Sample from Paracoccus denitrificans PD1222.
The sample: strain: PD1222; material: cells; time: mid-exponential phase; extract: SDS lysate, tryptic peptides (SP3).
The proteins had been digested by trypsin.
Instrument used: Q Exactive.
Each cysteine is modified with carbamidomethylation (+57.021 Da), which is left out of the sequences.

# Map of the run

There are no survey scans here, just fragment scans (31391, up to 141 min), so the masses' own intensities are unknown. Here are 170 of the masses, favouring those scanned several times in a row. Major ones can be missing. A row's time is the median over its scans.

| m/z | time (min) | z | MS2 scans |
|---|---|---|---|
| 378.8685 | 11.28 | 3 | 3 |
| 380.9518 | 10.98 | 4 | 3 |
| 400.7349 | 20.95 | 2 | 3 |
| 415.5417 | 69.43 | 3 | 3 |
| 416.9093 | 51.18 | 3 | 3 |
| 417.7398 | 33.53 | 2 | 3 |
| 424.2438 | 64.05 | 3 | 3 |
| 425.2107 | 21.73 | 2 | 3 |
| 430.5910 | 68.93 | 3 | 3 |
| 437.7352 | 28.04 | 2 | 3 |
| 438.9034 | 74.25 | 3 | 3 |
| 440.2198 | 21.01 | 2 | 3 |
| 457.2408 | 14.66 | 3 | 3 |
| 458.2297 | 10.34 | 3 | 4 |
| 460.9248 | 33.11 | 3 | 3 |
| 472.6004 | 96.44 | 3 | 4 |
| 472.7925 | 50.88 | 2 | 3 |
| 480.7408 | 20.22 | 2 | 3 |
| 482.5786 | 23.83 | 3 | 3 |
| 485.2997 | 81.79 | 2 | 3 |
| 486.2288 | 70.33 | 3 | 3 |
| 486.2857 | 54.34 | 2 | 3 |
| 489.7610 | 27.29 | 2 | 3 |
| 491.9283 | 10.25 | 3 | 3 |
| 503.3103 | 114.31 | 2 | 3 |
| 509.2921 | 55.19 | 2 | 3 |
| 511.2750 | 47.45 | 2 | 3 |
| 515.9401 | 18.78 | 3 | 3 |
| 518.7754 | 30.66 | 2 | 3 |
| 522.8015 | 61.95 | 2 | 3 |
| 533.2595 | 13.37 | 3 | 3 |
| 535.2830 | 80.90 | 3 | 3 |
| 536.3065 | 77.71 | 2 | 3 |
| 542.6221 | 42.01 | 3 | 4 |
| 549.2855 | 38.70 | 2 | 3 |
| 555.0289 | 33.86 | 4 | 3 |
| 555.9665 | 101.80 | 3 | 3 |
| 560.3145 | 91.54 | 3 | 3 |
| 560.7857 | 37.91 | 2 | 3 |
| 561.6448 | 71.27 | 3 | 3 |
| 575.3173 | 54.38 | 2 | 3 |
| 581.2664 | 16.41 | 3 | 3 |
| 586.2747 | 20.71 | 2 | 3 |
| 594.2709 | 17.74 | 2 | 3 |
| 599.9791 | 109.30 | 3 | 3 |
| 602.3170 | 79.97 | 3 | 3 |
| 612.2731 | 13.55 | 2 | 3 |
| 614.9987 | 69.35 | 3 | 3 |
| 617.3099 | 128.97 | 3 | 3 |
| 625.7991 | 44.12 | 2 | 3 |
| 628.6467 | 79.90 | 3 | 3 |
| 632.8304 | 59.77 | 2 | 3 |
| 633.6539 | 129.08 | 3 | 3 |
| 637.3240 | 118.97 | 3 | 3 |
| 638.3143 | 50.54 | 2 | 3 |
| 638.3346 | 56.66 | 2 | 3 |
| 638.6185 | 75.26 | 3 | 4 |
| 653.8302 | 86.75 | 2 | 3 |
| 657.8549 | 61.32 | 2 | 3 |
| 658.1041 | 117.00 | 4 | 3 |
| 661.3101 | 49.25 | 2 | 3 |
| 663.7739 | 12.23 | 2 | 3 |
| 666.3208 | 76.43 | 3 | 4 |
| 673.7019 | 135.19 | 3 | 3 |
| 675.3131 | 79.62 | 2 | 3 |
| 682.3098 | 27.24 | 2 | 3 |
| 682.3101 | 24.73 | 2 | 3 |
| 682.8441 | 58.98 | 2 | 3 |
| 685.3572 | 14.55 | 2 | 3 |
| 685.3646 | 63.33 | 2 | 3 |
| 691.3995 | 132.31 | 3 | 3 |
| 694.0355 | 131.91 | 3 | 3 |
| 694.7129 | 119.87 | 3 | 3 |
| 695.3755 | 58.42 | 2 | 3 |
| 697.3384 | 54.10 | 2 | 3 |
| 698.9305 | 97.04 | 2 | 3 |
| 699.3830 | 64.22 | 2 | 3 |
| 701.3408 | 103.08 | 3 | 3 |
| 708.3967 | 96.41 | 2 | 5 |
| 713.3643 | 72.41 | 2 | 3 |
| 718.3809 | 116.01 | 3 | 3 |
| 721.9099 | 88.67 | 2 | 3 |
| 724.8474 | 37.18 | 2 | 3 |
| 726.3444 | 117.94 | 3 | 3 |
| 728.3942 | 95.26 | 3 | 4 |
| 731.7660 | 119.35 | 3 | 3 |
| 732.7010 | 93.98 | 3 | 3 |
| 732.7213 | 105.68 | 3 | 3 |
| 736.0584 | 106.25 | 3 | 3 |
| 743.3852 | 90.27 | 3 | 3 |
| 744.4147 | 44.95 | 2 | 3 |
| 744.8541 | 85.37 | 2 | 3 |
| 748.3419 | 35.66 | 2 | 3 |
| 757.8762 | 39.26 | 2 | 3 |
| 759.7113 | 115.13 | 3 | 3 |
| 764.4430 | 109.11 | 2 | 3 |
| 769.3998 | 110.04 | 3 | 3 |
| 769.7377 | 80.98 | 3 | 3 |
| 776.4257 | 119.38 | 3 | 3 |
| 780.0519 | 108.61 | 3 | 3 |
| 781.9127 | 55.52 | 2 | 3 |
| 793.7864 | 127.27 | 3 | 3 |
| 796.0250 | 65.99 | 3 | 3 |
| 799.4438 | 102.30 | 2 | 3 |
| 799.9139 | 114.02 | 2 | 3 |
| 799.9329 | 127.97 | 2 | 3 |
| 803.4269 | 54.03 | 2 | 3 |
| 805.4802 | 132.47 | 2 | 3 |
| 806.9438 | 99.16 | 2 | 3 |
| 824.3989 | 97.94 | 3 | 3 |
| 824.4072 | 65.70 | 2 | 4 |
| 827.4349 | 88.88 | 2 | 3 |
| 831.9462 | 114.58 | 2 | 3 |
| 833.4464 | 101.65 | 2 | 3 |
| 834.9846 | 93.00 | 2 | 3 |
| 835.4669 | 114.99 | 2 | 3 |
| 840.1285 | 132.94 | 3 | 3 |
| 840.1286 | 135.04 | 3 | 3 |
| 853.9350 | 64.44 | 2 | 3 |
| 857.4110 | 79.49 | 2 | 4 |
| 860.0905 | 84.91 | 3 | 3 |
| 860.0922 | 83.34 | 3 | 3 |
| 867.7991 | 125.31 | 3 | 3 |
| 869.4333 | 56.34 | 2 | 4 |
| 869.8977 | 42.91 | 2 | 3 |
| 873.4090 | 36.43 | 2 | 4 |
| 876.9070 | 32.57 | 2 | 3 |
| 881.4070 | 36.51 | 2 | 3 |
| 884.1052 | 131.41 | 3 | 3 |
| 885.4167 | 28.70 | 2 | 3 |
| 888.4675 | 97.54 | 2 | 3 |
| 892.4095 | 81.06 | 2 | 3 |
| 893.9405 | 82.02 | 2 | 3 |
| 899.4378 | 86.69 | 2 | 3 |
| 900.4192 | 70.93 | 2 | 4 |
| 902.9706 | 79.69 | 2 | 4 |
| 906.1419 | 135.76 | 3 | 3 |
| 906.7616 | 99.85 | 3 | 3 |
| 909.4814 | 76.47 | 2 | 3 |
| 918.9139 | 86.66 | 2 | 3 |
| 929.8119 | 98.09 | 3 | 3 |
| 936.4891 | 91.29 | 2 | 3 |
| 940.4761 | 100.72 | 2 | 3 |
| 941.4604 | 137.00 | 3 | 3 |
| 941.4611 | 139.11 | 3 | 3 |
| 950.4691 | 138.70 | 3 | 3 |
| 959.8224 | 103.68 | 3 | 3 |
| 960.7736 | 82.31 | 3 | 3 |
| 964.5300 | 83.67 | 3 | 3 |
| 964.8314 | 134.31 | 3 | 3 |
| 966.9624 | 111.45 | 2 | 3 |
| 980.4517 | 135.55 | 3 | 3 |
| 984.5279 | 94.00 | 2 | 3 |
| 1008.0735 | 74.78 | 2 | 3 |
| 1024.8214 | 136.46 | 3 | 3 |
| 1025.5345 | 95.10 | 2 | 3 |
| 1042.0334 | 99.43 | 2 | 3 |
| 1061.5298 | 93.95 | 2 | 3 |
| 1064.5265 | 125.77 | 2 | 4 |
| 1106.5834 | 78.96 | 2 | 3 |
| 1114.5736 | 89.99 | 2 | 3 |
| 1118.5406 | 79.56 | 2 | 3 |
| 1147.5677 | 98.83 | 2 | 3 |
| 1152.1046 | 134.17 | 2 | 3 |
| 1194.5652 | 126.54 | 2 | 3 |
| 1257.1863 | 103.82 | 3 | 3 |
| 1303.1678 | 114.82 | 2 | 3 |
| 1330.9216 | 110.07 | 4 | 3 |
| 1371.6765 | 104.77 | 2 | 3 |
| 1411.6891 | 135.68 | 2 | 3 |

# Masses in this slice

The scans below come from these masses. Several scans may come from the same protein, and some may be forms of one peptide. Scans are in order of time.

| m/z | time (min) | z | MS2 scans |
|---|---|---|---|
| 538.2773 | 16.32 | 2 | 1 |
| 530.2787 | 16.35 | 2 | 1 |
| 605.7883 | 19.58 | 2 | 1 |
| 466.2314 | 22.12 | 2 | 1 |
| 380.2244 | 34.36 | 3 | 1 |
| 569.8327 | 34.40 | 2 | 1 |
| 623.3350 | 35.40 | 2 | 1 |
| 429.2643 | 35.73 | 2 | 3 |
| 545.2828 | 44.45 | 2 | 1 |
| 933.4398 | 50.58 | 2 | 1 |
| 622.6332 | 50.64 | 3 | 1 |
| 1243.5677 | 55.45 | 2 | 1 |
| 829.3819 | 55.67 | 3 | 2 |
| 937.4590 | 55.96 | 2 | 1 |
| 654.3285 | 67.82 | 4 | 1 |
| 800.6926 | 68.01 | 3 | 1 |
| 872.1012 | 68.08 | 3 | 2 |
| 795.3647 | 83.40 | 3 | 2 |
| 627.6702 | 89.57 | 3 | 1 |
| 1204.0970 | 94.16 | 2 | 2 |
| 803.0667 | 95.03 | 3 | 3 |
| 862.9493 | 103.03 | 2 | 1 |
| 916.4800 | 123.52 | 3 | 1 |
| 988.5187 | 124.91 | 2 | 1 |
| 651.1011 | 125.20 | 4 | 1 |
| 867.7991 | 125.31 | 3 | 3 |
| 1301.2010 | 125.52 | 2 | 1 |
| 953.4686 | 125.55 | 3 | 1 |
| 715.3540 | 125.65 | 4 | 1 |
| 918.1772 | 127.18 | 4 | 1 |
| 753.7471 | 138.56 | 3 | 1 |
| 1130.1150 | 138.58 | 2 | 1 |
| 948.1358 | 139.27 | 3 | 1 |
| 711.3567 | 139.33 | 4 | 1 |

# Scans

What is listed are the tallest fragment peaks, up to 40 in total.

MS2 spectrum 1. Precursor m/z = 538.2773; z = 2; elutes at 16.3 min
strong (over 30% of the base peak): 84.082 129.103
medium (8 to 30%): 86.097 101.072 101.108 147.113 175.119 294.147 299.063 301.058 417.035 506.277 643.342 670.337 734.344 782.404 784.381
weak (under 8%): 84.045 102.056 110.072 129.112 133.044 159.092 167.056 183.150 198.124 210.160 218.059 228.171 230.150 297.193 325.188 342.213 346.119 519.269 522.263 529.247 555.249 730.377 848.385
Candidate peptides:
1) KVNPDVEM(ox)K - 99%
Protein: Nucleoside-binding protein (Pden_1766, A1B2W9)
Fragment matches: 84.045 Imm-E-H2O, 84.082 Imm-K-NH3, 101.108 a1, 102.056 Imm-E, 129.103 y1-H2O, 147.113 y1, 210.160 b2-H2O, 228.171 b2, 230.150 y2-CH4SO, 294.147 y2, 325.188 b3-NH3, 342.213 b3, 506.277 p-CH4SO^2, 522.263 y4, 734.344 y6, 782.404 b7, 784.381 y7-CH4SO, 848.385 y7

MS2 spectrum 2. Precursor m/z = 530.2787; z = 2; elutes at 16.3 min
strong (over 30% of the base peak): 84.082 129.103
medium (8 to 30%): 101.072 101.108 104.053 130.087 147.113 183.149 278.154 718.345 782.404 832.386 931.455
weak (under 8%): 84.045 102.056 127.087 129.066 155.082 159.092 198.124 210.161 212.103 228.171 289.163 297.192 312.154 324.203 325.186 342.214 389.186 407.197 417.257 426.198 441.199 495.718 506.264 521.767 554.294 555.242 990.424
Against scan 1, this peptide measures about 16.00 Da lighter. Recurring here: scan 1's b2, b3, b7 and y1. Shifted by that mass: that scan's y2 to 278.154, y4 to 506.264, y6 to 718.345, y7 to 832.386.
Candidate peptides:
1) KVNPDVEMK - 99%
Protein: Nucleoside-binding protein (Pden_1766, A1B2W9)
Fragment matches: 84.045 Imm-E-H2O, 84.082 Imm-K-NH3, 101.108 a1, 102.056 Imm-E, 104.053 Imm-M, 129.103 y1-H2O, 130.087 y1-NH3, 147.113 y1, 210.161 b2-H2O, 212.103 int(NP), 228.171 b2, 278.154 y2, 312.154 int(PDV), 324.203 b3-H2O, 325.186 b3-NH3, 342.214 b3, 389.186 y3-H2O, 407.197 y3, 426.198 int(VNPD), 441.199 int(PDVE), 506.264 y4, 521.767 p-NH3^2, 554.294 b5, 718.345 y6, 782.404 b7, 832.386 y7, 931.455 y8

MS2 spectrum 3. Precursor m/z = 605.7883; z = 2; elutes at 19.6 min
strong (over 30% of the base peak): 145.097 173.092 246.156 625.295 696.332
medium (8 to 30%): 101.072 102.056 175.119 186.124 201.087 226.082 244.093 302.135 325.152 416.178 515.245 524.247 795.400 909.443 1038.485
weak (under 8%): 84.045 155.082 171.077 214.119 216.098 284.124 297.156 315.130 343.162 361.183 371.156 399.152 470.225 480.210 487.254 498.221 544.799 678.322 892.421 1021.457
Candidate peptides:
1) TAENVATYDAR - 99%
Protein: Nucleoside-binding protein (Pden_1766, A1B2W9)
Fragment matches: 84.045 Imm-E-H2O, 102.056 Imm-E, 145.097 a2, 155.082 b2-H2O, 173.092 b2, 175.119 y1, 186.124 int(NV-CO), 201.087 int(AE), 214.119 int(NV), 216.098 int(EN-CO), 226.082 int(EN-H2O), 244.093 int(EN), 246.156 y2, 284.124 b3-H2O, 302.135 b3, 315.130 int(AEN), 325.152 int(ENV-H2O), 343.162 int(ENV), 361.183 y3, 399.152 b4-NH3, 416.178 b4, 487.254 a5, 498.221 b5-NH3, 515.245 b5, 524.247 y4, 625.295 y5, 678.322 y6-H2O, 696.332 y6, 795.400 y7, 892.421 y8-NH3, 909.443 y8, 1021.457 y9-NH3, 1038.485 y9

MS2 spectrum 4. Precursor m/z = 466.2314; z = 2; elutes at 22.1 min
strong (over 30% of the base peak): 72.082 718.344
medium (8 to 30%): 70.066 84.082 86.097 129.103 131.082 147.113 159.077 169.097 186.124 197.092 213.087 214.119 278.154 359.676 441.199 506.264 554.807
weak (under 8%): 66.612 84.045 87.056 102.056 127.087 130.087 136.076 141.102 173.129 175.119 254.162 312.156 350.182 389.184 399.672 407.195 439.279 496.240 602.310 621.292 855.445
Against scan 2, the neutral mass is about 128.09 Da lighter. Recurring here: that scan's y1, y2, y3, y4 and y6. Moved by the same mass: scan 2's b3 to 214.119 (b2 here).
Candidate peptides:
1) VNPDVEMK - 99%
Protein: Nucleoside-binding protein (Pden_1766, A1B2W9)
Fragment matches: 70.066 Imm-P, 72.082 Imm-V, 84.045 Imm-E-H2O, 84.082 Imm-K-NH3, 87.056 Imm-N, 102.056 Imm-E, 129.103 y1-H2O, 130.087 y1-NH3, 147.113 y1, 186.124 a2, 197.092 b2-NH3, 213.087 int(PD), 214.119 b2, 278.154 y2, 312.156 int(PDV), 359.676 y6^2, 389.184 y3-H2O, 407.195 y3, 441.199 int(PDVE), 506.264 y4, 621.292 y5, 718.344 y6

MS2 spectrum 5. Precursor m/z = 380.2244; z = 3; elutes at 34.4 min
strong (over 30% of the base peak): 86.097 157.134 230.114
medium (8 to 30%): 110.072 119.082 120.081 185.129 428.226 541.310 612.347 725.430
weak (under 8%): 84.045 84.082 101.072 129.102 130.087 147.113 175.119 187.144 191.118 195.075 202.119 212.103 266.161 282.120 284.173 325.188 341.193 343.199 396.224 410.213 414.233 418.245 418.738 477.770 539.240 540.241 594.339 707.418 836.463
Candidate peptides:
1) AITQLALSGHK - 99%
Protein: Nucleoside-binding protein (Pden_1766, A1B2W9)
Fragment matches: 84.045 Imm-Q-NH3, 84.082 Imm-K-NH3, 86.097 Imm-L/I, 101.072 Imm-Q, 110.072 Imm-H, 129.102 y1-H2O, 130.087 y1-NH3, 147.113 y1, 157.134 a2, 185.129 b2, 202.119 int(TQ-CO), 212.103 int(TQ-H2O), 230.114 int(TQ), 266.161 y2-H2O, 282.120 int(SGH), 284.173 y2, 325.188 int(ITQ-H2O), 341.193 y3, 343.199 int(ITQ), 396.224 b4-H2O, 410.213 y4-H2O, 414.233 b4, 418.245 y8-H2O^2, 418.738 y8-NH3^2, 428.226 y4, 477.770 y9^2, 541.310 y5, 594.339 y6-H2O, 612.347 y6, 707.418 y7-H2O, 725.430 y7, 836.463 y8-NH3

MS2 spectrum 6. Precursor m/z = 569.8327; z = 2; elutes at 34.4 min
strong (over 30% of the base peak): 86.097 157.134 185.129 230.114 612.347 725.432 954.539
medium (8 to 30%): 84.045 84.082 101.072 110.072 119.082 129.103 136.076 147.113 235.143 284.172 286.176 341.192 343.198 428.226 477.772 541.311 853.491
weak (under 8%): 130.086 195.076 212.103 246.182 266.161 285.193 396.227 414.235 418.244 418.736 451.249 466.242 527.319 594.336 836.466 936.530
The same neutral mass as scan 5, in a different charge state and at about the same time. The peaks in common include that scan's y1, y2, y3, y4, y5, y6, y7 and y9^2.
Candidate peptides:
1) AITQLALSGHK - 99%
Protein: Nucleoside-binding protein (Pden_1766, A1B2W9)
Fragment matches: 84.045 Imm-Q-NH3, 84.082 Imm-K-NH3, 86.097 Imm-L/I, 101.072 Imm-Q, 110.072 Imm-H, 129.103 y1-H2O, 130.086 y1-NH3, 147.113 y1, 157.134 a2, 185.129 b2, 212.103 int(TQ-H2O), 230.114 int(TQ), 266.161 y2-H2O, 284.172 y2, 286.176 b3, 341.192 y3, 343.198 int(ITQ), 396.227 b4-H2O, 414.235 b4, 418.244 y8-H2O^2, 418.736 y8-NH3^2, 428.226 y4, 477.772 y9^2, 527.319 b5, 541.311 y5, 594.336 y6-H2O, 612.347 y6, 725.432 y7, 836.466 y8-NH3, 853.491 y8, 936.530 y9-H2O, 954.539 y9

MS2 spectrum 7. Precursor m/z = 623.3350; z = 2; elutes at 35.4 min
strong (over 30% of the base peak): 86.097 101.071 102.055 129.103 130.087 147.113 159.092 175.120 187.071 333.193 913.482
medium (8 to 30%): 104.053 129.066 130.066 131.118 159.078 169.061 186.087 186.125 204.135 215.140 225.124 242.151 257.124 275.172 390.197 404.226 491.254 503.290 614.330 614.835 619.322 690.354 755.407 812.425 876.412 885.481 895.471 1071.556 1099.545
Candidate peptides:
1) RVGEALEGTWK - 90%
Protein: Nucleoside-binding protein (Pden_1766, A1B2W9)
Fragment matches: 86.097 Imm-L/I, 102.055 Imm-E, 129.103 y1-H2O, 130.087 y1-NH3, 147.113 y1, 159.078 int(GT), 159.092 Imm-W, 169.061 int(GE-H2O), 187.071 int(GE), 333.193 y2, 491.254 y4, 614.330 p-H2O^2, 614.835 p-H2O^2 13C, 755.407 b7, 812.425 b8, 885.481 a9, 895.471 b9-H2O, 913.482 b9, 1071.556 y10-H2O, 1099.545 b10

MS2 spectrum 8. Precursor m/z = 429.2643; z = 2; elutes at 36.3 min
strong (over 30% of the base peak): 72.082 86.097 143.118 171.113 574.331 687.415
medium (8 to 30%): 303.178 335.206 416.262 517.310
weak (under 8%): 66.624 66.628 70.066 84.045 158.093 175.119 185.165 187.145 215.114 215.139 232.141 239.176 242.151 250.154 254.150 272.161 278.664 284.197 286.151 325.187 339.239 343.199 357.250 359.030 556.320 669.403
Candidate peptides:
1) AVLGTIAGR - 80%
2) AVIGTIAGR - 20%
Protein: Nucleoside-binding protein (Pden_1766, A1B2W9)
Fragment matches, taking the likeliest candidate: 72.082 Imm-V, 86.097 Imm-L/I, 143.118 a2, 158.093 y1-NH3, 171.113 b2, 175.119 y1, 187.145 int(TI-CO), 215.114 y2-NH3, 215.139 int(TI), 232.141 y2, 242.151 int(IAG), 250.154 y5-H2O^2, 254.150 int(LGT-H2O), 272.161 int(LGT), 278.664 y6-H2O^2, 284.197 b3, 286.151 y3-NH3, 303.178 y3, 335.206 y7-H2O^2, 343.199 int(GTIA), 416.262 y4, 517.310 y5, 556.320 y6-H2O, 574.331 y6, 669.403 y7-H2O, 687.415 y7

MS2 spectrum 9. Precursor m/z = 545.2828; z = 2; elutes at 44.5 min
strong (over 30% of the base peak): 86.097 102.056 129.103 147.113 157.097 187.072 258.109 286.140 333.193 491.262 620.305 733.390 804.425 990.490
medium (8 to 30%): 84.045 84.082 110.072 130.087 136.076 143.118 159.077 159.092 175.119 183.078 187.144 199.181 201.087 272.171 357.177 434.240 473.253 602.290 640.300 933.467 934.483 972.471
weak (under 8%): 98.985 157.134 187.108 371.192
Relative to scan 7, the neutral mass is about 156.10 Da lighter. Recurring here: that scan's y1, y2 and y4.
Candidate peptides:
1) VGEALEGTWK - 99%
Protein: Nucleoside-binding protein (Pden_1766, A1B2W9)
Fragment matches: 84.045 Imm-E-H2O, 84.082 Imm-K-NH3, 86.097 Imm-L/I, 102.056 Imm-E, 129.103 a2, 130.087 y1-NH3, 147.113 y1, 157.097 b2, 159.077 int(GT), 159.092 Imm-W, 183.078 int(EA-H2O), 187.072 int(GE), 201.087 int(EA), 258.109 int(GEA), 286.140 b3, 333.193 y2, 357.177 b4, 371.192 int(GEAL), 434.240 y3, 473.253 y4-H2O, 491.262 y4, 602.290 y5-H2O, 620.305 y5, 733.390 y6, 804.425 y7, 933.467 y8, 972.471 y9-H2O, 990.490 y9

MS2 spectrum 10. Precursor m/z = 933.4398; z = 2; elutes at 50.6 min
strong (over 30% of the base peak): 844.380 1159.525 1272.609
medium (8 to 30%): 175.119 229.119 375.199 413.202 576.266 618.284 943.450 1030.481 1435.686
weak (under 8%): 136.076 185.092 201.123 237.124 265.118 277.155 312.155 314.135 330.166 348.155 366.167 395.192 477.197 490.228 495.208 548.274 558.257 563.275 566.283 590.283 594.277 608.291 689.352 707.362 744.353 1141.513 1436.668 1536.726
Candidate peptides:
1) VETTYIESVPEGADAER - 99%
Protein: Nucleoside-binding protein (Pden_1766, A1B2W9)
Fragment matches: 136.076 Imm-Y, 175.119 y1, 201.123 a2, 229.119 b2, 237.124 int(TY-CO), 265.118 int(TY), 277.155 int(YI), 312.155 b3-H2O, 330.166 b3, 348.155 int(TTY-H2O), 366.167 int(TTY), 375.199 y3, 413.202 b4-H2O, 490.228 y4, 495.208 int(ETTY), 566.283 a5, 576.266 b5-H2O, 594.277 b5, 618.284 y6, 689.352 b6-H2O, 707.362 b6, 844.380 y8, 943.450 y9, 1030.481 y10, 1141.513 y11-H2O, 1159.525 y11, 1272.609 y12, 1536.726 y14

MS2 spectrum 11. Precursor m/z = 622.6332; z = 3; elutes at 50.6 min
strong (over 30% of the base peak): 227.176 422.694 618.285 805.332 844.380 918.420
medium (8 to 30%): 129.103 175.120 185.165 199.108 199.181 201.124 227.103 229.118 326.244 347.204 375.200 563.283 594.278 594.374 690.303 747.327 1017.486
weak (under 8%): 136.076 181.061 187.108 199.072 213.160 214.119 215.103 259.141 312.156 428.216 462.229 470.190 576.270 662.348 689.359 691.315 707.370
The same neutral mass as scan 10, at another charge and at about the same time. Shared peaks include scan 10's b2, b5, y1, y3, y6 and y8.
Candidate peptides:
1) VETTYIESVPEGADAER - 99%
Protein: Nucleoside-binding protein (Pden_1766, A1B2W9)
Fragment matches: 136.076 Imm-Y, 175.120 y1, 187.108 int(SV), 199.108 int(PE-CO), 201.124 a2, 227.103 int(PE), 229.118 b2, 312.156 b3-H2O, 375.200 y3, 422.694 y8^2, 470.190 int(PEGAD), 576.270 b5-H2O, 594.278 b5, 618.285 y6, 747.327 y7, 844.380 y8
Probably co-isolated: LLVIDGEEEAR, charge 2, m/z 622.33; its peaks: 227.176 b2, 326.244 b3, 690.303 y6, 805.332 y7, 918.420 y8, 1017.486 y9

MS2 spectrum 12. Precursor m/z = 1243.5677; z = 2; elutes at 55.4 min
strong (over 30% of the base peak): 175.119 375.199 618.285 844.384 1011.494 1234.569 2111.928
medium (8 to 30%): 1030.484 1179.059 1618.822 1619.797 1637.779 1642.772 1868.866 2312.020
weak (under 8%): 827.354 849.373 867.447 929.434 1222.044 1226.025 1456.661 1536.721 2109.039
Against scan 11, the neutral mass is about 620.24 Da heavier. Shared peaks include that scan's y1, y3, y6 and y8. Shifted by that mass: scan 11's b2 to 849.373 (b7 here).
Candidate peptides:
1) EYGDRVETTYIESVPEGADAER - 90%
Protein: Nucleoside-binding protein (Pden_1766, A1B2W9)
Fragment matches: 175.119 y1, 375.199 y3, 618.285 y6, 827.354 y8-NH3, 844.384 y8, 849.373 b7, 1011.494 y18^2, 1030.484 y10, 1179.059 y21^2, 1234.569 p-H2O^2, 1456.661 b12, 1536.721 y14, 1637.779 y15, 1642.772 b14, 1868.866 b16, 2111.928 b19, 2312.020 b21

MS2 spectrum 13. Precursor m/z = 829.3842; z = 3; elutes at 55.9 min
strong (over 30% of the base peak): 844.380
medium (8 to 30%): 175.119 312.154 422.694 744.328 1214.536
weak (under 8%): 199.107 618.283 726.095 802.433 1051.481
Same neutral mass as scan 12, in a different charge state and at about the same time. Shared peaks include that scan's y1, y6 and y8.
Candidate peptides:
1) EYGDRVETTYIESVPEGADAER - 60%
2) other - 40%
Protein: Nucleoside-binding protein (Pden_1766, A1B2W9), if the peptide is right
Fragment matches: 175.119 y1, 422.694 y8^2, 618.283 y6, 844.380 y8, 1214.536 b10

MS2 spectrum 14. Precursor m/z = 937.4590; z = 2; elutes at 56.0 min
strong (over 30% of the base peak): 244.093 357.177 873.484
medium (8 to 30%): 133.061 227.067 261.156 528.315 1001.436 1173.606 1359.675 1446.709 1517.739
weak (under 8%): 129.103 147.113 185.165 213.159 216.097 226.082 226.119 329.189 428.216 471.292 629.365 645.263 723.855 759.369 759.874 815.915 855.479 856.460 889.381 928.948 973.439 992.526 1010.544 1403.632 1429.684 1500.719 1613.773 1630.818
Candidate peptides:
1) DQIASGEYHPFTGPLNK - 99%
Protein: Nucleoside-binding protein (Pden_1766, A1B2W9)
Fragment matches: 129.103 y1-H2O, 147.113 y1, 216.097 a2, 226.082 b2-H2O, 227.067 b2-NH3, 244.093 b2, 261.156 y2, 357.177 b3, 428.216 b4, 471.292 y4, 528.315 y5, 629.365 y6, 723.855 y13^2, 759.369 y14^2, 759.874 y14^2 13C, 815.915 y15^2, 855.479 y8-H2O, 856.460 y8-NH3, 873.484 y8, 928.948 p-NH3^2, 973.439 a9, 992.526 y9-H2O, 1001.436 b9, 1010.544 y9, 1173.606 y10, 1359.675 y12, 1403.632 b13, 1429.684 y13-NH3, 1446.709 y13, 1500.719 y14-NH3, 1517.739 y14, 1613.773 b15, 1630.818 y15

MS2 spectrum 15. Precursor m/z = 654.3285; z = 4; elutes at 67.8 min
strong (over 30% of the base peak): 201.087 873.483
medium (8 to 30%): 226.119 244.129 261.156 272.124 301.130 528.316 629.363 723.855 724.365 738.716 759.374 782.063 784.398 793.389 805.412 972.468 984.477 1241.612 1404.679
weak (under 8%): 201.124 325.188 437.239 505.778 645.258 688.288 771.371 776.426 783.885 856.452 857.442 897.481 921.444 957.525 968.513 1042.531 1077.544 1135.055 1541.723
Relative to scan 14, this peptide measures about 740.38 Da heavier. Recurring here: scan 14's y2, y5, y6, y8, y13^2 and y14^2. Shifted by that mass: scan 14's b2 to 984.477 (b9 here).
Candidate peptides:
1) AEAEALRDQIASGEYHPFTGPLNK - 99%
Protein: Nucleoside-binding protein (Pden_1766, A1B2W9)
Fragment matches: 201.087 b2, 244.129 a3, 261.156 y2, 272.124 b3, 301.130 int(YH), 325.188 int(PLN), 505.778 y9^2, 528.316 y5, 629.363 y6, 723.855 y13^2, 724.365 b7-NH3, 738.716 y20^3, 759.374 y14^2, 776.426 y7, 805.412 y22^3, 856.452 y8-NH3, 873.483 y8, 984.477 b9

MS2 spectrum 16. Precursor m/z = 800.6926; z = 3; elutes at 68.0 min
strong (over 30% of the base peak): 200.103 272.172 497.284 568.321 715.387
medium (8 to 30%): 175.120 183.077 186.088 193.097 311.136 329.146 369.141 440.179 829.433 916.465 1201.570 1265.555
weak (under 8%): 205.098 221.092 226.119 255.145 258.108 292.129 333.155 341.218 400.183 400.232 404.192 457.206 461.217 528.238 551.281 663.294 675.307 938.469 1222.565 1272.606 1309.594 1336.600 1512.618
Candidate peptides:
1) AQEAGAFGFGQASDM(ox)SNFAPQPR - 99%
Protein: Nucleoside-binding protein (Pden_1766, A1B2W9)
Fragment matches: 175.120 y1, 183.077 b2-NH3, 186.088 int(GQ), 200.103 b2, 205.098 int(FG), 226.119 int(PQ), 255.145 y2-NH3, 258.108 int(QE), 272.172 y2, 311.136 b3-H2O, 329.146 b3, 333.155 int(FGQ), 400.183 b4, 400.232 y3, 404.192 int(FGQA), 440.179 b5-NH3, 457.206 b5, 497.284 y4, 528.238 b6, 568.321 y5, 675.307 b7, 715.387 y6, 829.433 y7, 916.465 y8, 1201.570 y11-CH4SO, 1265.555 y11, 1272.606 y12-CH4SO, 1336.600 y12

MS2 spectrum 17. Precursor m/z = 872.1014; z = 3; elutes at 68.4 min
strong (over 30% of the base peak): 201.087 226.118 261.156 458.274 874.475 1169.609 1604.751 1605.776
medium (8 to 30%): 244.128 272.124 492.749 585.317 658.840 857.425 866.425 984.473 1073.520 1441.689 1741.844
The same neutral mass as scan 15, in a different charge state. Shared peaks include scan 15's b2, b3, b9 and y2.
Candidate peptides:
1) AEAEALRDQIASGEYHPFTGPLNK - 90%
Protein: Nucleoside-binding protein (Pden_1766, A1B2W9)
Fragment matches: 201.087 b2, 244.128 a3, 261.156 y2, 272.124 b3, 492.749 b9^2, 866.425 p-NH3^3, 984.473 b9, 1441.689 b14, 1604.751 b15

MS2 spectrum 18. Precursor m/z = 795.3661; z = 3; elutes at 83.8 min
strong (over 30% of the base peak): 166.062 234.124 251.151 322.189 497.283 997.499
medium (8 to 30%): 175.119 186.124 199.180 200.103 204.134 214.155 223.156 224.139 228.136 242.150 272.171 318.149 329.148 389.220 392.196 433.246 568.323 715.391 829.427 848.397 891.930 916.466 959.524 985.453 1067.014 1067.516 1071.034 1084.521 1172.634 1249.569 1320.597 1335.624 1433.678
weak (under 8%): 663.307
Against scan 16, this peptide measures about 15.98 Da lighter. The peaks in common include scan 16's b3, y1, y2, y4, y5, y6, y7 and y8. Moved by the same mass: scan 16's y11 to 1249.569, y12 to 1320.597.
Candidate peptides:
1) AQEAGAFGFGQASDMSNFAPQPR - 99%
Protein: Nucleoside-binding protein (Pden_1766, A1B2W9)
Fragment matches: 175.119 y1, 200.103 b2, 272.171 y2, 329.148 b3, 497.283 y4, 568.323 y5, 715.391 y6, 829.427 y7, 916.466 y8, 1249.569 y11, 1320.597 y12
Probably co-isolated: LHALEGDTIVSYVHNAAAEGMGK, charge 3, m/z 795.06; its peaks: 204.134 y2, 251.151 b2, 322.189 b3, 392.196 y4, 848.397 y9, 985.453 y10, 1084.521 y11, 1433.678 y14

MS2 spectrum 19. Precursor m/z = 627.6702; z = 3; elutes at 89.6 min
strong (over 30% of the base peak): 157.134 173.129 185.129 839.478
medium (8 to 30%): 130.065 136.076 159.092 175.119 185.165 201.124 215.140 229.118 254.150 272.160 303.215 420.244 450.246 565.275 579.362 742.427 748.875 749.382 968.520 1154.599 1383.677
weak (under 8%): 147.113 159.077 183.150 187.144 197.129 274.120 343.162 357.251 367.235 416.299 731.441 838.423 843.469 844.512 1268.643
Candidate peptides:
1) LASIIDNWEPYYIKR - 99%
Protein: Nucleoside-binding protein (Pden_1766, A1B2W9)
Fragment matches: 136.076 Imm-Y, 157.134 a2, 159.077 int(AS), 159.092 Imm-W, 173.129 int(SI-CO), 175.119 y1, 185.129 b2, 201.124 int(SI), 229.118 int(ID), 254.150 b3-H2O, 272.160 b3, 303.215 y2, 343.162 int(IDN), 367.235 b4-H2O, 416.299 y3, 420.244 y6^2, 579.362 y4, 742.427 y5, 748.875 y11^2, 749.382 y11^2 13C, 839.478 y6, 968.520 y7, 1154.599 y8, 1268.643 y9, 1383.677 y10

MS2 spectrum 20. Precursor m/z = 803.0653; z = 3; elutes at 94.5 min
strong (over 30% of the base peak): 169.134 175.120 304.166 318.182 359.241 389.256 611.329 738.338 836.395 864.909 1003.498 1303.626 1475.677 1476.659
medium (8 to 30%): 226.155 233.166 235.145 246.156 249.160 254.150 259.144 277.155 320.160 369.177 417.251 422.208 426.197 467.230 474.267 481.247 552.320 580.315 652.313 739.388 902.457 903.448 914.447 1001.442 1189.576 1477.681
Candidate peptides:
1) VGFIYVGPVGDGGWTYQHDLAR - 99%
Protein: Nucleoside-binding protein (Pden_1766, A1B2W9)
Fragment matches: 175.120 y1, 246.156 y2, 249.160 int(IY-CO), 254.150 int(VGP), 277.155 int(IY), 304.166 b3, 318.182 int(GFI), 320.160 int(YVG), 359.241 y3, 369.177 int(PVGD), 389.256 a4, 417.251 b4, 426.197 int(PVGDG), 474.267 y4, 481.247 int(GFIY), 552.320 a5, 580.315 b5, 611.329 y5, 652.313 y11^2, 738.338 y13^2, 739.388 y6, 836.395 y15^2, 864.909 y16^2, 902.457 y7, 914.447 y17^2, 1003.498 y8, 1189.576 y9, 1303.626 y11, 1475.677 y13

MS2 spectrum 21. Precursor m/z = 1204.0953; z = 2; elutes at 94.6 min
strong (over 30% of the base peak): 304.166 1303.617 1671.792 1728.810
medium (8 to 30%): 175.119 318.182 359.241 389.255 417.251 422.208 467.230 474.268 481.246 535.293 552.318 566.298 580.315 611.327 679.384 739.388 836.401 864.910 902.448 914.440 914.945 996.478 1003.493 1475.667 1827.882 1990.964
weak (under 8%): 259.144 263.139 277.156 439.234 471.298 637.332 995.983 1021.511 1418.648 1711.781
Same neutral mass as scan 20, in a different charge state and at about the same time. The peaks in common include scan 20's y6, y7, y8, y11, y13, y15^2, y16^2 and y17^2.
Candidate peptides:
1) VGFIYVGPVGDGGWTYQHDLAR - 99%
Protein: Nucleoside-binding protein (Pden_1766, A1B2W9)
Fragment matches: 175.119 y1, 263.139 int(YV), 277.156 int(IY), 304.166 b3, 318.182 int(GFI), 359.241 y3, 389.255 a4, 417.251 b4, 474.268 y4, 481.246 int(GFIY), 552.318 a5, 580.315 b5, 611.327 y5, 679.384 b6, 739.388 y6, 836.401 y15^2, 864.910 y16^2, 902.448 y7, 914.440 y17^2, 914.945 y17^2 13C, 995.983 y18^2, 996.478 y18^2 13C, 1003.493 y8, 1303.617 y11, 1418.648 y12, 1475.667 y13, 1671.792 y15, 1711.781 y16-NH3, 1728.810 y16, 1827.882 y17, 1990.964 y18

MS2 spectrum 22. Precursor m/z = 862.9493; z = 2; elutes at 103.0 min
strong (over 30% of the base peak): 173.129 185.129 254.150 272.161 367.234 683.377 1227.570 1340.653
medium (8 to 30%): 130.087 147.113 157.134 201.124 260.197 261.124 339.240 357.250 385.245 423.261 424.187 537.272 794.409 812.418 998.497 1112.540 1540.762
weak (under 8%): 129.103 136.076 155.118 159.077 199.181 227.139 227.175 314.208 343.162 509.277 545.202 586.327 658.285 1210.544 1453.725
Relative to scan 19, the neutral mass is about 156.10 Da lighter. Recurring here: scan 19's b2 and b3. Shifted by that mass: scan 19's y2 to 147.113 (y1 here), y3 to 260.197 (y2 here), y4 to 423.261 (y3 here), y5 to 586.327 (y4 here), y6 to 683.377 (y5 here).
Candidate peptides:
1) LASIIDNWEPYYIK - 99%
Protein: Nucleoside-binding protein (Pden_1766, A1B2W9)
Fragment matches: 129.103 y1-H2O, 130.087 y1-NH3, 136.076 Imm-Y, 147.113 y1, 157.134 a2, 159.077 int(AS), 173.129 int(SI-CO), 185.129 b2, 199.181 int(II-CO), 201.124 int(SI), 227.175 int(II), 254.150 b3-H2O, 260.197 y2, 261.124 int(PY), 272.161 b3, 314.208 int(SII), 343.162 int(IDN), 357.250 a4, 367.234 b4-H2O, 385.245 b4, 423.261 y3, 424.187 int(PYY), 537.272 int(PYYI), 545.202 int(DNWE), 586.327 y4, 683.377 y5, 794.409 y6-H2O, 812.418 y6, 998.497 y7, 1112.540 y8, 1210.544 y9-NH3, 1227.570 y9, 1340.653 y10, 1453.725 y11, 1540.762 y12

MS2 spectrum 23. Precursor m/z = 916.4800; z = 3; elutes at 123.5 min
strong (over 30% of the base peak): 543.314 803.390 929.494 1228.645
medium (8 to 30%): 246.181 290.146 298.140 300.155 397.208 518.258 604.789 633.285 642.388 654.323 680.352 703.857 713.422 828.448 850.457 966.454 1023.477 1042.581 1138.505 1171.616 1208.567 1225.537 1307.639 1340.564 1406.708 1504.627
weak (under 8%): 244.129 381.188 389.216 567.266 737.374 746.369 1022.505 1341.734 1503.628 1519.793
Candidate peptides:
1) SHGVWLGIGDGEVVIGEITDAVPAEVK - 99%
Protein: Nucleoside-binding protein (Pden_1766, A1B2W9)
Fragment matches: 246.181 y2, 298.140 int(PAE), 300.155 int(IGE), 381.188 b4, 397.208 int(VPAE), 543.314 y5, 567.266 b5, 604.789 b12^2, 642.388 y6, 654.323 b13^2, 680.352 b6, 703.857 b14^2, 713.422 y7, 737.374 b7, 828.448 y8, 850.457 b8, 929.494 y9, 1022.505 b10, 1042.581 y10, 1171.616 y11, 1208.567 b12, 1228.645 y12, 1307.639 b13, 1341.734 y13, 1406.708 b14, 1519.793 b15

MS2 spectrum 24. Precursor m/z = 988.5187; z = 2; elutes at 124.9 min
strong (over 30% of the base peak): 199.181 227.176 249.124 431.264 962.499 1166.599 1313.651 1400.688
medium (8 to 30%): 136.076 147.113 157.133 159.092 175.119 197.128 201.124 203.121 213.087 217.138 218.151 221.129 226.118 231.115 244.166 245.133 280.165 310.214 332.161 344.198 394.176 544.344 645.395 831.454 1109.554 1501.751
Candidate peptides:
1) LIFTTSFGFMDATINVAK - 99%
Protein: Nucleoside-binding protein (Pden_1766, A1B2W9)
Fragment matches: 147.113 y1, 199.181 a2, 201.124 y2-NH3, 218.151 y2, 221.129 int(FT-CO), 227.176 b2, 231.115 int(FT-H2O), 249.124 int(FT), 431.264 y4, 544.344 y5, 645.395 y6, 831.454 y8, 962.499 y9, 1109.554 y10, 1166.599 y11, 1313.651 y12, 1400.688 y13, 1501.751 y14

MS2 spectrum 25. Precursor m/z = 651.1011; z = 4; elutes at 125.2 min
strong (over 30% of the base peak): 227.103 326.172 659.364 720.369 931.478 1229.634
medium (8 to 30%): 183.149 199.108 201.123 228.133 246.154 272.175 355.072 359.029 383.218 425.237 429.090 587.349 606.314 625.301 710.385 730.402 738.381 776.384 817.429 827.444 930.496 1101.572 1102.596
Candidate peptides:
1) IGYIGSFPIPEVVQGINSAYIHAR - 90%
Protein: Nucleoside-binding protein (Pden_1766, A1B2W9)
Fragment matches: 199.108 int(PE-CO), 227.103 int(PE), 228.133 int(VQ), 246.154 y2, 326.172 int(PEV), 383.218 y3, 425.237 int(PEVV), 606.314 y11-H2O^2, 659.364 y5, 710.385 a7, 720.369 b7-H2O, 730.402 y6, 738.381 b7, 817.429 y7, 827.444 y15^2, 930.496 b9-H2O, 931.478 y8, 1101.572 y10, 1229.634 y11

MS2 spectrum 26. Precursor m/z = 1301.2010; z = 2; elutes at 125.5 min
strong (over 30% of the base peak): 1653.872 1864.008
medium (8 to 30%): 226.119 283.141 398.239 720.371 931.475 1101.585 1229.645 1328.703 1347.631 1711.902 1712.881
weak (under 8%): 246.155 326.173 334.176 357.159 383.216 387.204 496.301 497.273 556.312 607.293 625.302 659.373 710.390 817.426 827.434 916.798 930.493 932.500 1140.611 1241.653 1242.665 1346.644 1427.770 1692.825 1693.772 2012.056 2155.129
The same neutral mass as scan 25, in a different charge state and at about the same time. The peaks in common include that scan's y2, y3, y5, y7, y8, y10, y11 and y15^2.
Candidate peptides:
1) IGYIGSFPIPEVVQGINSAYIHAR - 99%
Protein: Nucleoside-binding protein (Pden_1766, A1B2W9)
Fragment matches: 246.155 y2, 326.173 int(PEV), 334.176 b3, 383.216 y3, 398.239 int(VQGI), 496.301 y4, 659.373 y5, 720.371 b7-H2O, 817.426 y7, 827.434 y15^2, 930.493 b9-H2O, 931.475 y8, 932.500 y17^2, 1101.585 y10, 1229.645 y11, 1328.703 y12, 1427.770 y13, 1653.872 y15, 1864.008 y17, 2155.129 y20

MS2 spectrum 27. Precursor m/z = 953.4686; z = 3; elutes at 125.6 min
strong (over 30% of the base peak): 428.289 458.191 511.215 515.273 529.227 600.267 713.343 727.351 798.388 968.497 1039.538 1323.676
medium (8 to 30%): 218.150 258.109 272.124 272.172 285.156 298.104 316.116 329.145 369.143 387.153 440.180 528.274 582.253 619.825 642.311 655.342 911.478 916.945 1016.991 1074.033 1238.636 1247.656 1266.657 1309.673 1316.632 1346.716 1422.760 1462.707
Candidate peptides:
1) EADAAAALIAEGVDVFM(ox)QHTDSTAPLAK - 90%
Protein: Nucleoside-binding protein (Pden_1766, A1B2W9)
Fragment matches: 218.150 y2, 258.109 int(ADA), 272.124 int(GVD), 285.156 int(AAAA), 298.104 b3-H2O, 316.116 b3, 329.145 int(ADAA), 369.143 b4-H2O, 387.153 b4, 428.289 y4, 440.180 b5-H2O, 458.191 b5, 511.215 b6-H2O, 529.227 b6, 582.253 b7-H2O, 600.267 b7, 713.343 b8, 916.945 y17^2, 1016.991 y19^2, 1462.707 y13

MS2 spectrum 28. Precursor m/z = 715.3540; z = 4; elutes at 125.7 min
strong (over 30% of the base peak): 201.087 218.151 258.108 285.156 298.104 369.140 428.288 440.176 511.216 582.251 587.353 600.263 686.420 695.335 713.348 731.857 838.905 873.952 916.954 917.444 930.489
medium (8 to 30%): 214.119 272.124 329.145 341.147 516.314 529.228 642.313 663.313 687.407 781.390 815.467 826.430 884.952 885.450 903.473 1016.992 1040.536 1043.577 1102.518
The same neutral mass as scan 27, in a different charge state and at about the same time. Shared peaks include that scan's b6, b7, b8, y2, y4, y17^2 and y19^2.
Candidate peptides:
1) EADAAAALIAEGVDVFM(ox)QHTDSTAPLAK - 99%
Protein: Nucleoside-binding protein (Pden_1766, A1B2W9)
Fragment matches: 201.087 b2, 214.119 int(AAA), 218.151 y2, 258.108 int(ADA), 272.124 int(GVD), 285.156 int(AAAA), 298.104 b3-H2O, 329.145 int(ADAA), 369.140 b4-H2O, 428.288 y4, 440.176 b5-H2O, 511.216 b6-H2O, 529.228 b6, 582.251 b7-H2O, 600.263 b7, 687.407 y7, 695.335 b8-H2O, 713.348 b8, 731.857 y13^2, 781.390 y14^2, 826.430 b9, 838.905 y15^2, 884.952 y17-CH4SO^2, 903.473 y9, 916.954 y17^2, 1016.992 y19^2, 1040.536 y10

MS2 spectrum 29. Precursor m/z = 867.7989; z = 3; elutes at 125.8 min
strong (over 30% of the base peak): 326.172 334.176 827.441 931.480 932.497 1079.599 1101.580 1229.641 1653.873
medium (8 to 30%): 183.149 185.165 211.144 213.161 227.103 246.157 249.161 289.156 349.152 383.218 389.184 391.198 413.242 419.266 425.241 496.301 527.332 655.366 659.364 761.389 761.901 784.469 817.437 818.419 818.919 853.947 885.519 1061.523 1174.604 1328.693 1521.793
The same neutral mass as scan 25, in a different charge state. Shared peaks include that scan's y2, y3, y5, y7, y8, y10, y11 and y15^2.
Candidate peptides:
1) IGYIGSFPIPEVVQGINSAYIHAR - 99%
Protein: Nucleoside-binding protein (Pden_1766, A1B2W9)
Fragment matches: 183.149 int(PI-CO), 211.144 int(PI), 227.103 int(PE), 246.157 y2, 326.172 int(PEV), 334.176 b3, 383.218 y3, 389.184 int(GSFP), 391.198 int(GYIG), 425.241 int(PEVV), 496.301 y4, 659.364 y5, 817.437 y7, 818.919 y15-NH3^2, 827.441 y15^2, 931.480 y8, 932.497 y17^2, 1101.580 y10, 1174.604 b11, 1229.641 y11, 1328.693 y12, 1653.873 y15

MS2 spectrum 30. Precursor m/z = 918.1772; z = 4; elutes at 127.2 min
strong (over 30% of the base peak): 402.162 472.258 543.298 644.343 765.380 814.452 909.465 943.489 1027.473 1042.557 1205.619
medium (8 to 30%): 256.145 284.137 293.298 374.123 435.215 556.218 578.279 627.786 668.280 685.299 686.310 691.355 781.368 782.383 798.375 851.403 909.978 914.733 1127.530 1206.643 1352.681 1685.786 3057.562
Candidate peptides:
1) QDGTPWLAEGQAASDEELSSMNFYVEGITAPMPK - 90%
Protein: Nucleoside-binding protein (Pden_1766, A1B2W9)
Fragment matches: 256.145 int(PW-CO), 284.137 int(PW), 402.162 b4, 472.258 y4, 543.298 y5, 556.218 int(MNFY), 644.343 y6, 685.299 b6, 798.375 b7, 814.452 y8, 851.403 b8-H2O, 943.489 y9, 1042.557 y10, 1205.619 y11, 1352.681 y12

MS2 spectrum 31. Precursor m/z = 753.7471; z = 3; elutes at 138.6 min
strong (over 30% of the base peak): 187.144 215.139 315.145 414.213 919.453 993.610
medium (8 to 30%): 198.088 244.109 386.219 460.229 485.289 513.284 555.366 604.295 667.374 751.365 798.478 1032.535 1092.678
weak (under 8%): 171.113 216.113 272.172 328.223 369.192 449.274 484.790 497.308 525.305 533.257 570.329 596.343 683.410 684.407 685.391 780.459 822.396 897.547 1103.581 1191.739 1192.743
Candidate peptides:
1) TLLGSAAALVASTALPAFAQEEK - 99%
Protein: Nucleoside-binding protein (Pden_1766, A1B2W9)
Fragment matches: 171.113 int(LG), 187.144 a2, 215.139 b2, 328.223 b3, 460.229 y8^2, 525.305 b6-H2O, 533.257 y4, 596.343 b7-H2O, 604.295 y5, 667.374 b8-H2O, 685.391 b8, 751.365 y6, 780.459 b9-H2O, 798.478 b9, 822.396 y7, 897.547 b10, 919.453 y8, 1032.535 y9, 1103.581 y10
Probably co-isolated: GWAVVPLVEGLLPR, charge 2, m/z 753.45; its peaks: 244.109 b2, 272.172 y2, 315.145 b3, 414.213 b4, 513.284 b5, 555.366 y5, 684.407 y6, 993.610 y9, 1092.678 y10

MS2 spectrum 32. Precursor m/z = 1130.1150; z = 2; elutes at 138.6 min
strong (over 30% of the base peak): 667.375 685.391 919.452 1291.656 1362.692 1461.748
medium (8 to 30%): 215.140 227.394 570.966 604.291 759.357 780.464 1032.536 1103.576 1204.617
Same neutral mass as scan 31, at another charge and at about the same time. The peaks in common include scan 31's b2, b8, y5, y8, y9 and y10.
Candidate peptides:
1) TLLGSAAALVASTALPAFAQEEK - 90%
Protein: Nucleoside-binding protein (Pden_1766, A1B2W9)
Fragment matches: 215.140 b2, 604.291 y5, 667.375 b8-H2O, 685.391 b8, 780.464 b9-H2O, 919.452 y8, 1032.536 y9, 1103.576 y10, 1204.617 y11, 1291.656 y12, 1362.692 y13, 1461.748 y14

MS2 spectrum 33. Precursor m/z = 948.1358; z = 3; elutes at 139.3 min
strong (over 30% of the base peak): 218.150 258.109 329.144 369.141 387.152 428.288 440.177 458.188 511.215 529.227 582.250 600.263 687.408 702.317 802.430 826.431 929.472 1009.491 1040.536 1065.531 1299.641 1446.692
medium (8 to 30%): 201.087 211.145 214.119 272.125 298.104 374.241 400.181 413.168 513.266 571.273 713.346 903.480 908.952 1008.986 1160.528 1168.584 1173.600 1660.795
Compared with scan 27, this peptide measures about 16.00 Da lighter. Recurring here: scan 27's b4, b5, b6, b7, b8, y2 and y4. Shifted by that mass, divided by the ion's charge: that scan's y13 to 1446.692, y17^2 to 908.952, y19^2 to 1008.986.
Candidate peptides:
1) EADAAAALIAEGVDVFMQHTDSTAPLAK - 99%
Protein: Nucleoside-binding protein (Pden_1766, A1B2W9)
Fragment matches: 201.087 b2, 211.145 int(PL), 214.119 int(AAA), 218.150 y2, 258.109 int(ADA), 272.125 int(GVD), 298.104 b3-H2O, 329.144 int(ADAA), 369.141 b4-H2O, 387.152 b4, 428.288 y4, 440.177 b5-H2O, 458.188 b5, 511.215 b6-H2O, 529.227 b6, 582.250 b7-H2O, 600.263 b7, 687.408 y7, 713.346 b8, 802.430 y8, 826.431 b9, 903.480 y9, 908.952 y17^2, 1008.986 y19^2, 1009.491 y19^2 13C, 1040.536 y10, 1065.531 y20^2, 1168.584 y11, 1299.641 y12, 1446.692 y13, 1660.795 y15

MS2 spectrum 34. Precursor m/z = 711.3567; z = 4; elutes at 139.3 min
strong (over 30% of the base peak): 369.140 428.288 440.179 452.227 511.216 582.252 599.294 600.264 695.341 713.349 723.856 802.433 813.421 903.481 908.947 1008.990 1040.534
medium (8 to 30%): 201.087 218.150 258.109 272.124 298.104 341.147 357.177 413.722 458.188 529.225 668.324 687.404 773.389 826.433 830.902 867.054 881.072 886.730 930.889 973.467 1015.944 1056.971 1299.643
Same neutral mass as scan 33, at another charge and at about the same time. Recurring here: scan 33's y4, y7, y8, y9, y10, y12, y17^2 and y19^2.
Candidate peptides:
1) EADAAAALIAEGVDVFMQHTDSTAPLAK - 99%
Protein: Nucleoside-binding protein (Pden_1766, A1B2W9)
Fragment matches: 201.087 b2, 218.150 y2, 258.109 int(ADA), 272.124 int(GVD), 298.104 b3-H2O, 357.177 int(AEGV), 369.140 b4-H2O, 428.288 y4, 440.179 b5-H2O, 458.188 b5, 511.216 b6-H2O, 529.225 b6, 582.252 b7-H2O, 600.264 b7, 687.404 y7, 695.341 b8-H2O, 713.349 b8, 723.856 y13^2, 773.389 y14^2, 802.433 y8, 826.433 b9, 830.902 y15^2, 903.481 y9, 908.947 y17^2, 973.467 y18^2, 1008.990 y19^2, 1040.534 y10, 1299.643 y12

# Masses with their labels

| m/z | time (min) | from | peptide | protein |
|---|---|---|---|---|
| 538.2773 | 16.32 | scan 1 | KVNPDVEM(ox)K | Nucleoside-binding protein (A1B2W9) |
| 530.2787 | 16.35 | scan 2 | KVNPDVEMK | Nucleoside-binding protein (A1B2W9) |
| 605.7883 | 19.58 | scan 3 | TAENVATYDAR | Nucleoside-binding protein (A1B2W9) |
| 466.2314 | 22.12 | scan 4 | VNPDVEMK | Nucleoside-binding protein (A1B2W9) |
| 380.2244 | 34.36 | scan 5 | AITQLALSGHK | Nucleoside-binding protein (A1B2W9) |
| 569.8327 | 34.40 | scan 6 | AITQLALSGHK | Nucleoside-binding protein (A1B2W9) |
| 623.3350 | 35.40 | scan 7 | RVGEALEGTWK | Nucleoside-binding protein (A1B2W9) |
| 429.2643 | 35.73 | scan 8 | AVLGTIAGR (I or L uncertain) | Nucleoside-binding protein (A1B2W9) |
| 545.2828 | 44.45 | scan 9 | VGEALEGTWK | Nucleoside-binding protein (A1B2W9) |
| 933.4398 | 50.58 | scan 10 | VETTYIESVPEGADAER | Nucleoside-binding protein (A1B2W9) |
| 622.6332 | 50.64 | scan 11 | VETTYIESVPEGADAER | Nucleoside-binding protein (A1B2W9) |
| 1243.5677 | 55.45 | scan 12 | EYGDRVETTYIESVPEGADAER | Nucleoside-binding protein (A1B2W9) |
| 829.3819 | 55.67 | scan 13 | EYGDRVETTYIESVPEGADAER (uncertain) | Nucleoside-binding protein (A1B2W9), if the peptide is right |
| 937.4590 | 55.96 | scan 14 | DQIASGEYHPFTGPLNK | Nucleoside-binding protein (A1B2W9) |
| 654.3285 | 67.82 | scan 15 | AEAEALRDQIASGEYHPFTGPLNK | Nucleoside-binding protein (A1B2W9) |
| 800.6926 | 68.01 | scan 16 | AQEAGAFGFGQASDM(ox)SNFAPQPR | Nucleoside-binding protein (A1B2W9) |
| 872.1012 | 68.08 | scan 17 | AEAEALRDQIASGEYHPFTGPLNK | Nucleoside-binding protein (A1B2W9) |
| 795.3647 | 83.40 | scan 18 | AQEAGAFGFGQASDMSNFAPQPR | Nucleoside-binding protein (A1B2W9) |
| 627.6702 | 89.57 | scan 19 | LASIIDNWEPYYIKR | Nucleoside-binding protein (A1B2W9) |
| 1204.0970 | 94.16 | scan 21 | VGFIYVGPVGDGGWTYQHDLAR | Nucleoside-binding protein (A1B2W9) |
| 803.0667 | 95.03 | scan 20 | VGFIYVGPVGDGGWTYQHDLAR | Nucleoside-binding protein (A1B2W9) |
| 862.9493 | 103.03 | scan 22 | LASIIDNWEPYYIK | Nucleoside-binding protein (A1B2W9) |
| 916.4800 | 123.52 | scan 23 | SHGVWLGIGDGEVVIGEITDAVPAEVK | Nucleoside-binding protein (A1B2W9) |
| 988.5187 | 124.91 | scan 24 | LIFTTSFGFMDATINVAK | Nucleoside-binding protein (A1B2W9) |
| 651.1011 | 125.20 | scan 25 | IGYIGSFPIPEVVQGINSAYIHAR | Nucleoside-binding protein (A1B2W9) |
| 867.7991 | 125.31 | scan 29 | IGYIGSFPIPEVVQGINSAYIHAR | Nucleoside-binding protein (A1B2W9) |
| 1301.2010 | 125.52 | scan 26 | IGYIGSFPIPEVVQGINSAYIHAR | Nucleoside-binding protein (A1B2W9) |
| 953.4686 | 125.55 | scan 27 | EADAAAALIAEGVDVFM(ox)QHTDSTAPLAK | Nucleoside-binding protein (A1B2W9) |
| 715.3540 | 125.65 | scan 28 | EADAAAALIAEGVDVFM(ox)QHTDSTAPLAK | Nucleoside-binding protein (A1B2W9) |
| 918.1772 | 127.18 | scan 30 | QDGTPWLAEGQAASDEELSSMNFYVEGITAPMPK | Nucleoside-binding protein (A1B2W9) |
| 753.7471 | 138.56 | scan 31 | TLLGSAAALVASTALPAFAQEEK | Nucleoside-binding protein (A1B2W9) |
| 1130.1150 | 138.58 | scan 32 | TLLGSAAALVASTALPAFAQEEK | Nucleoside-binding protein (A1B2W9) |
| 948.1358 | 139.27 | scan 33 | EADAAAALIAEGVDVFMQHTDSTAPLAK | Nucleoside-binding protein (A1B2W9) |
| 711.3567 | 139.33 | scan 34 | EADAAAALIAEGVDVFMQHTDSTAPLAK | Nucleoside-binding protein (A1B2W9) |

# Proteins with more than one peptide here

- Scans 1, 2, 3, 4, 5, 6, 7, 8, 9, 10, 11, 12, 14, 15, 16, 17, 18, 19, 20, 21, 22, 23, 24, 25, 26, 27, 28, 29, 30, 31, 32, 33 and 34: 21 peptides of Nucleoside-binding protein (Pden_1766, A1B2W9). These scans cover residues 5-27, 30-51, 57-107, 122-132, 138-146, 153-185 and 198-358 of its 358 residues. Scan 13 may belong here too.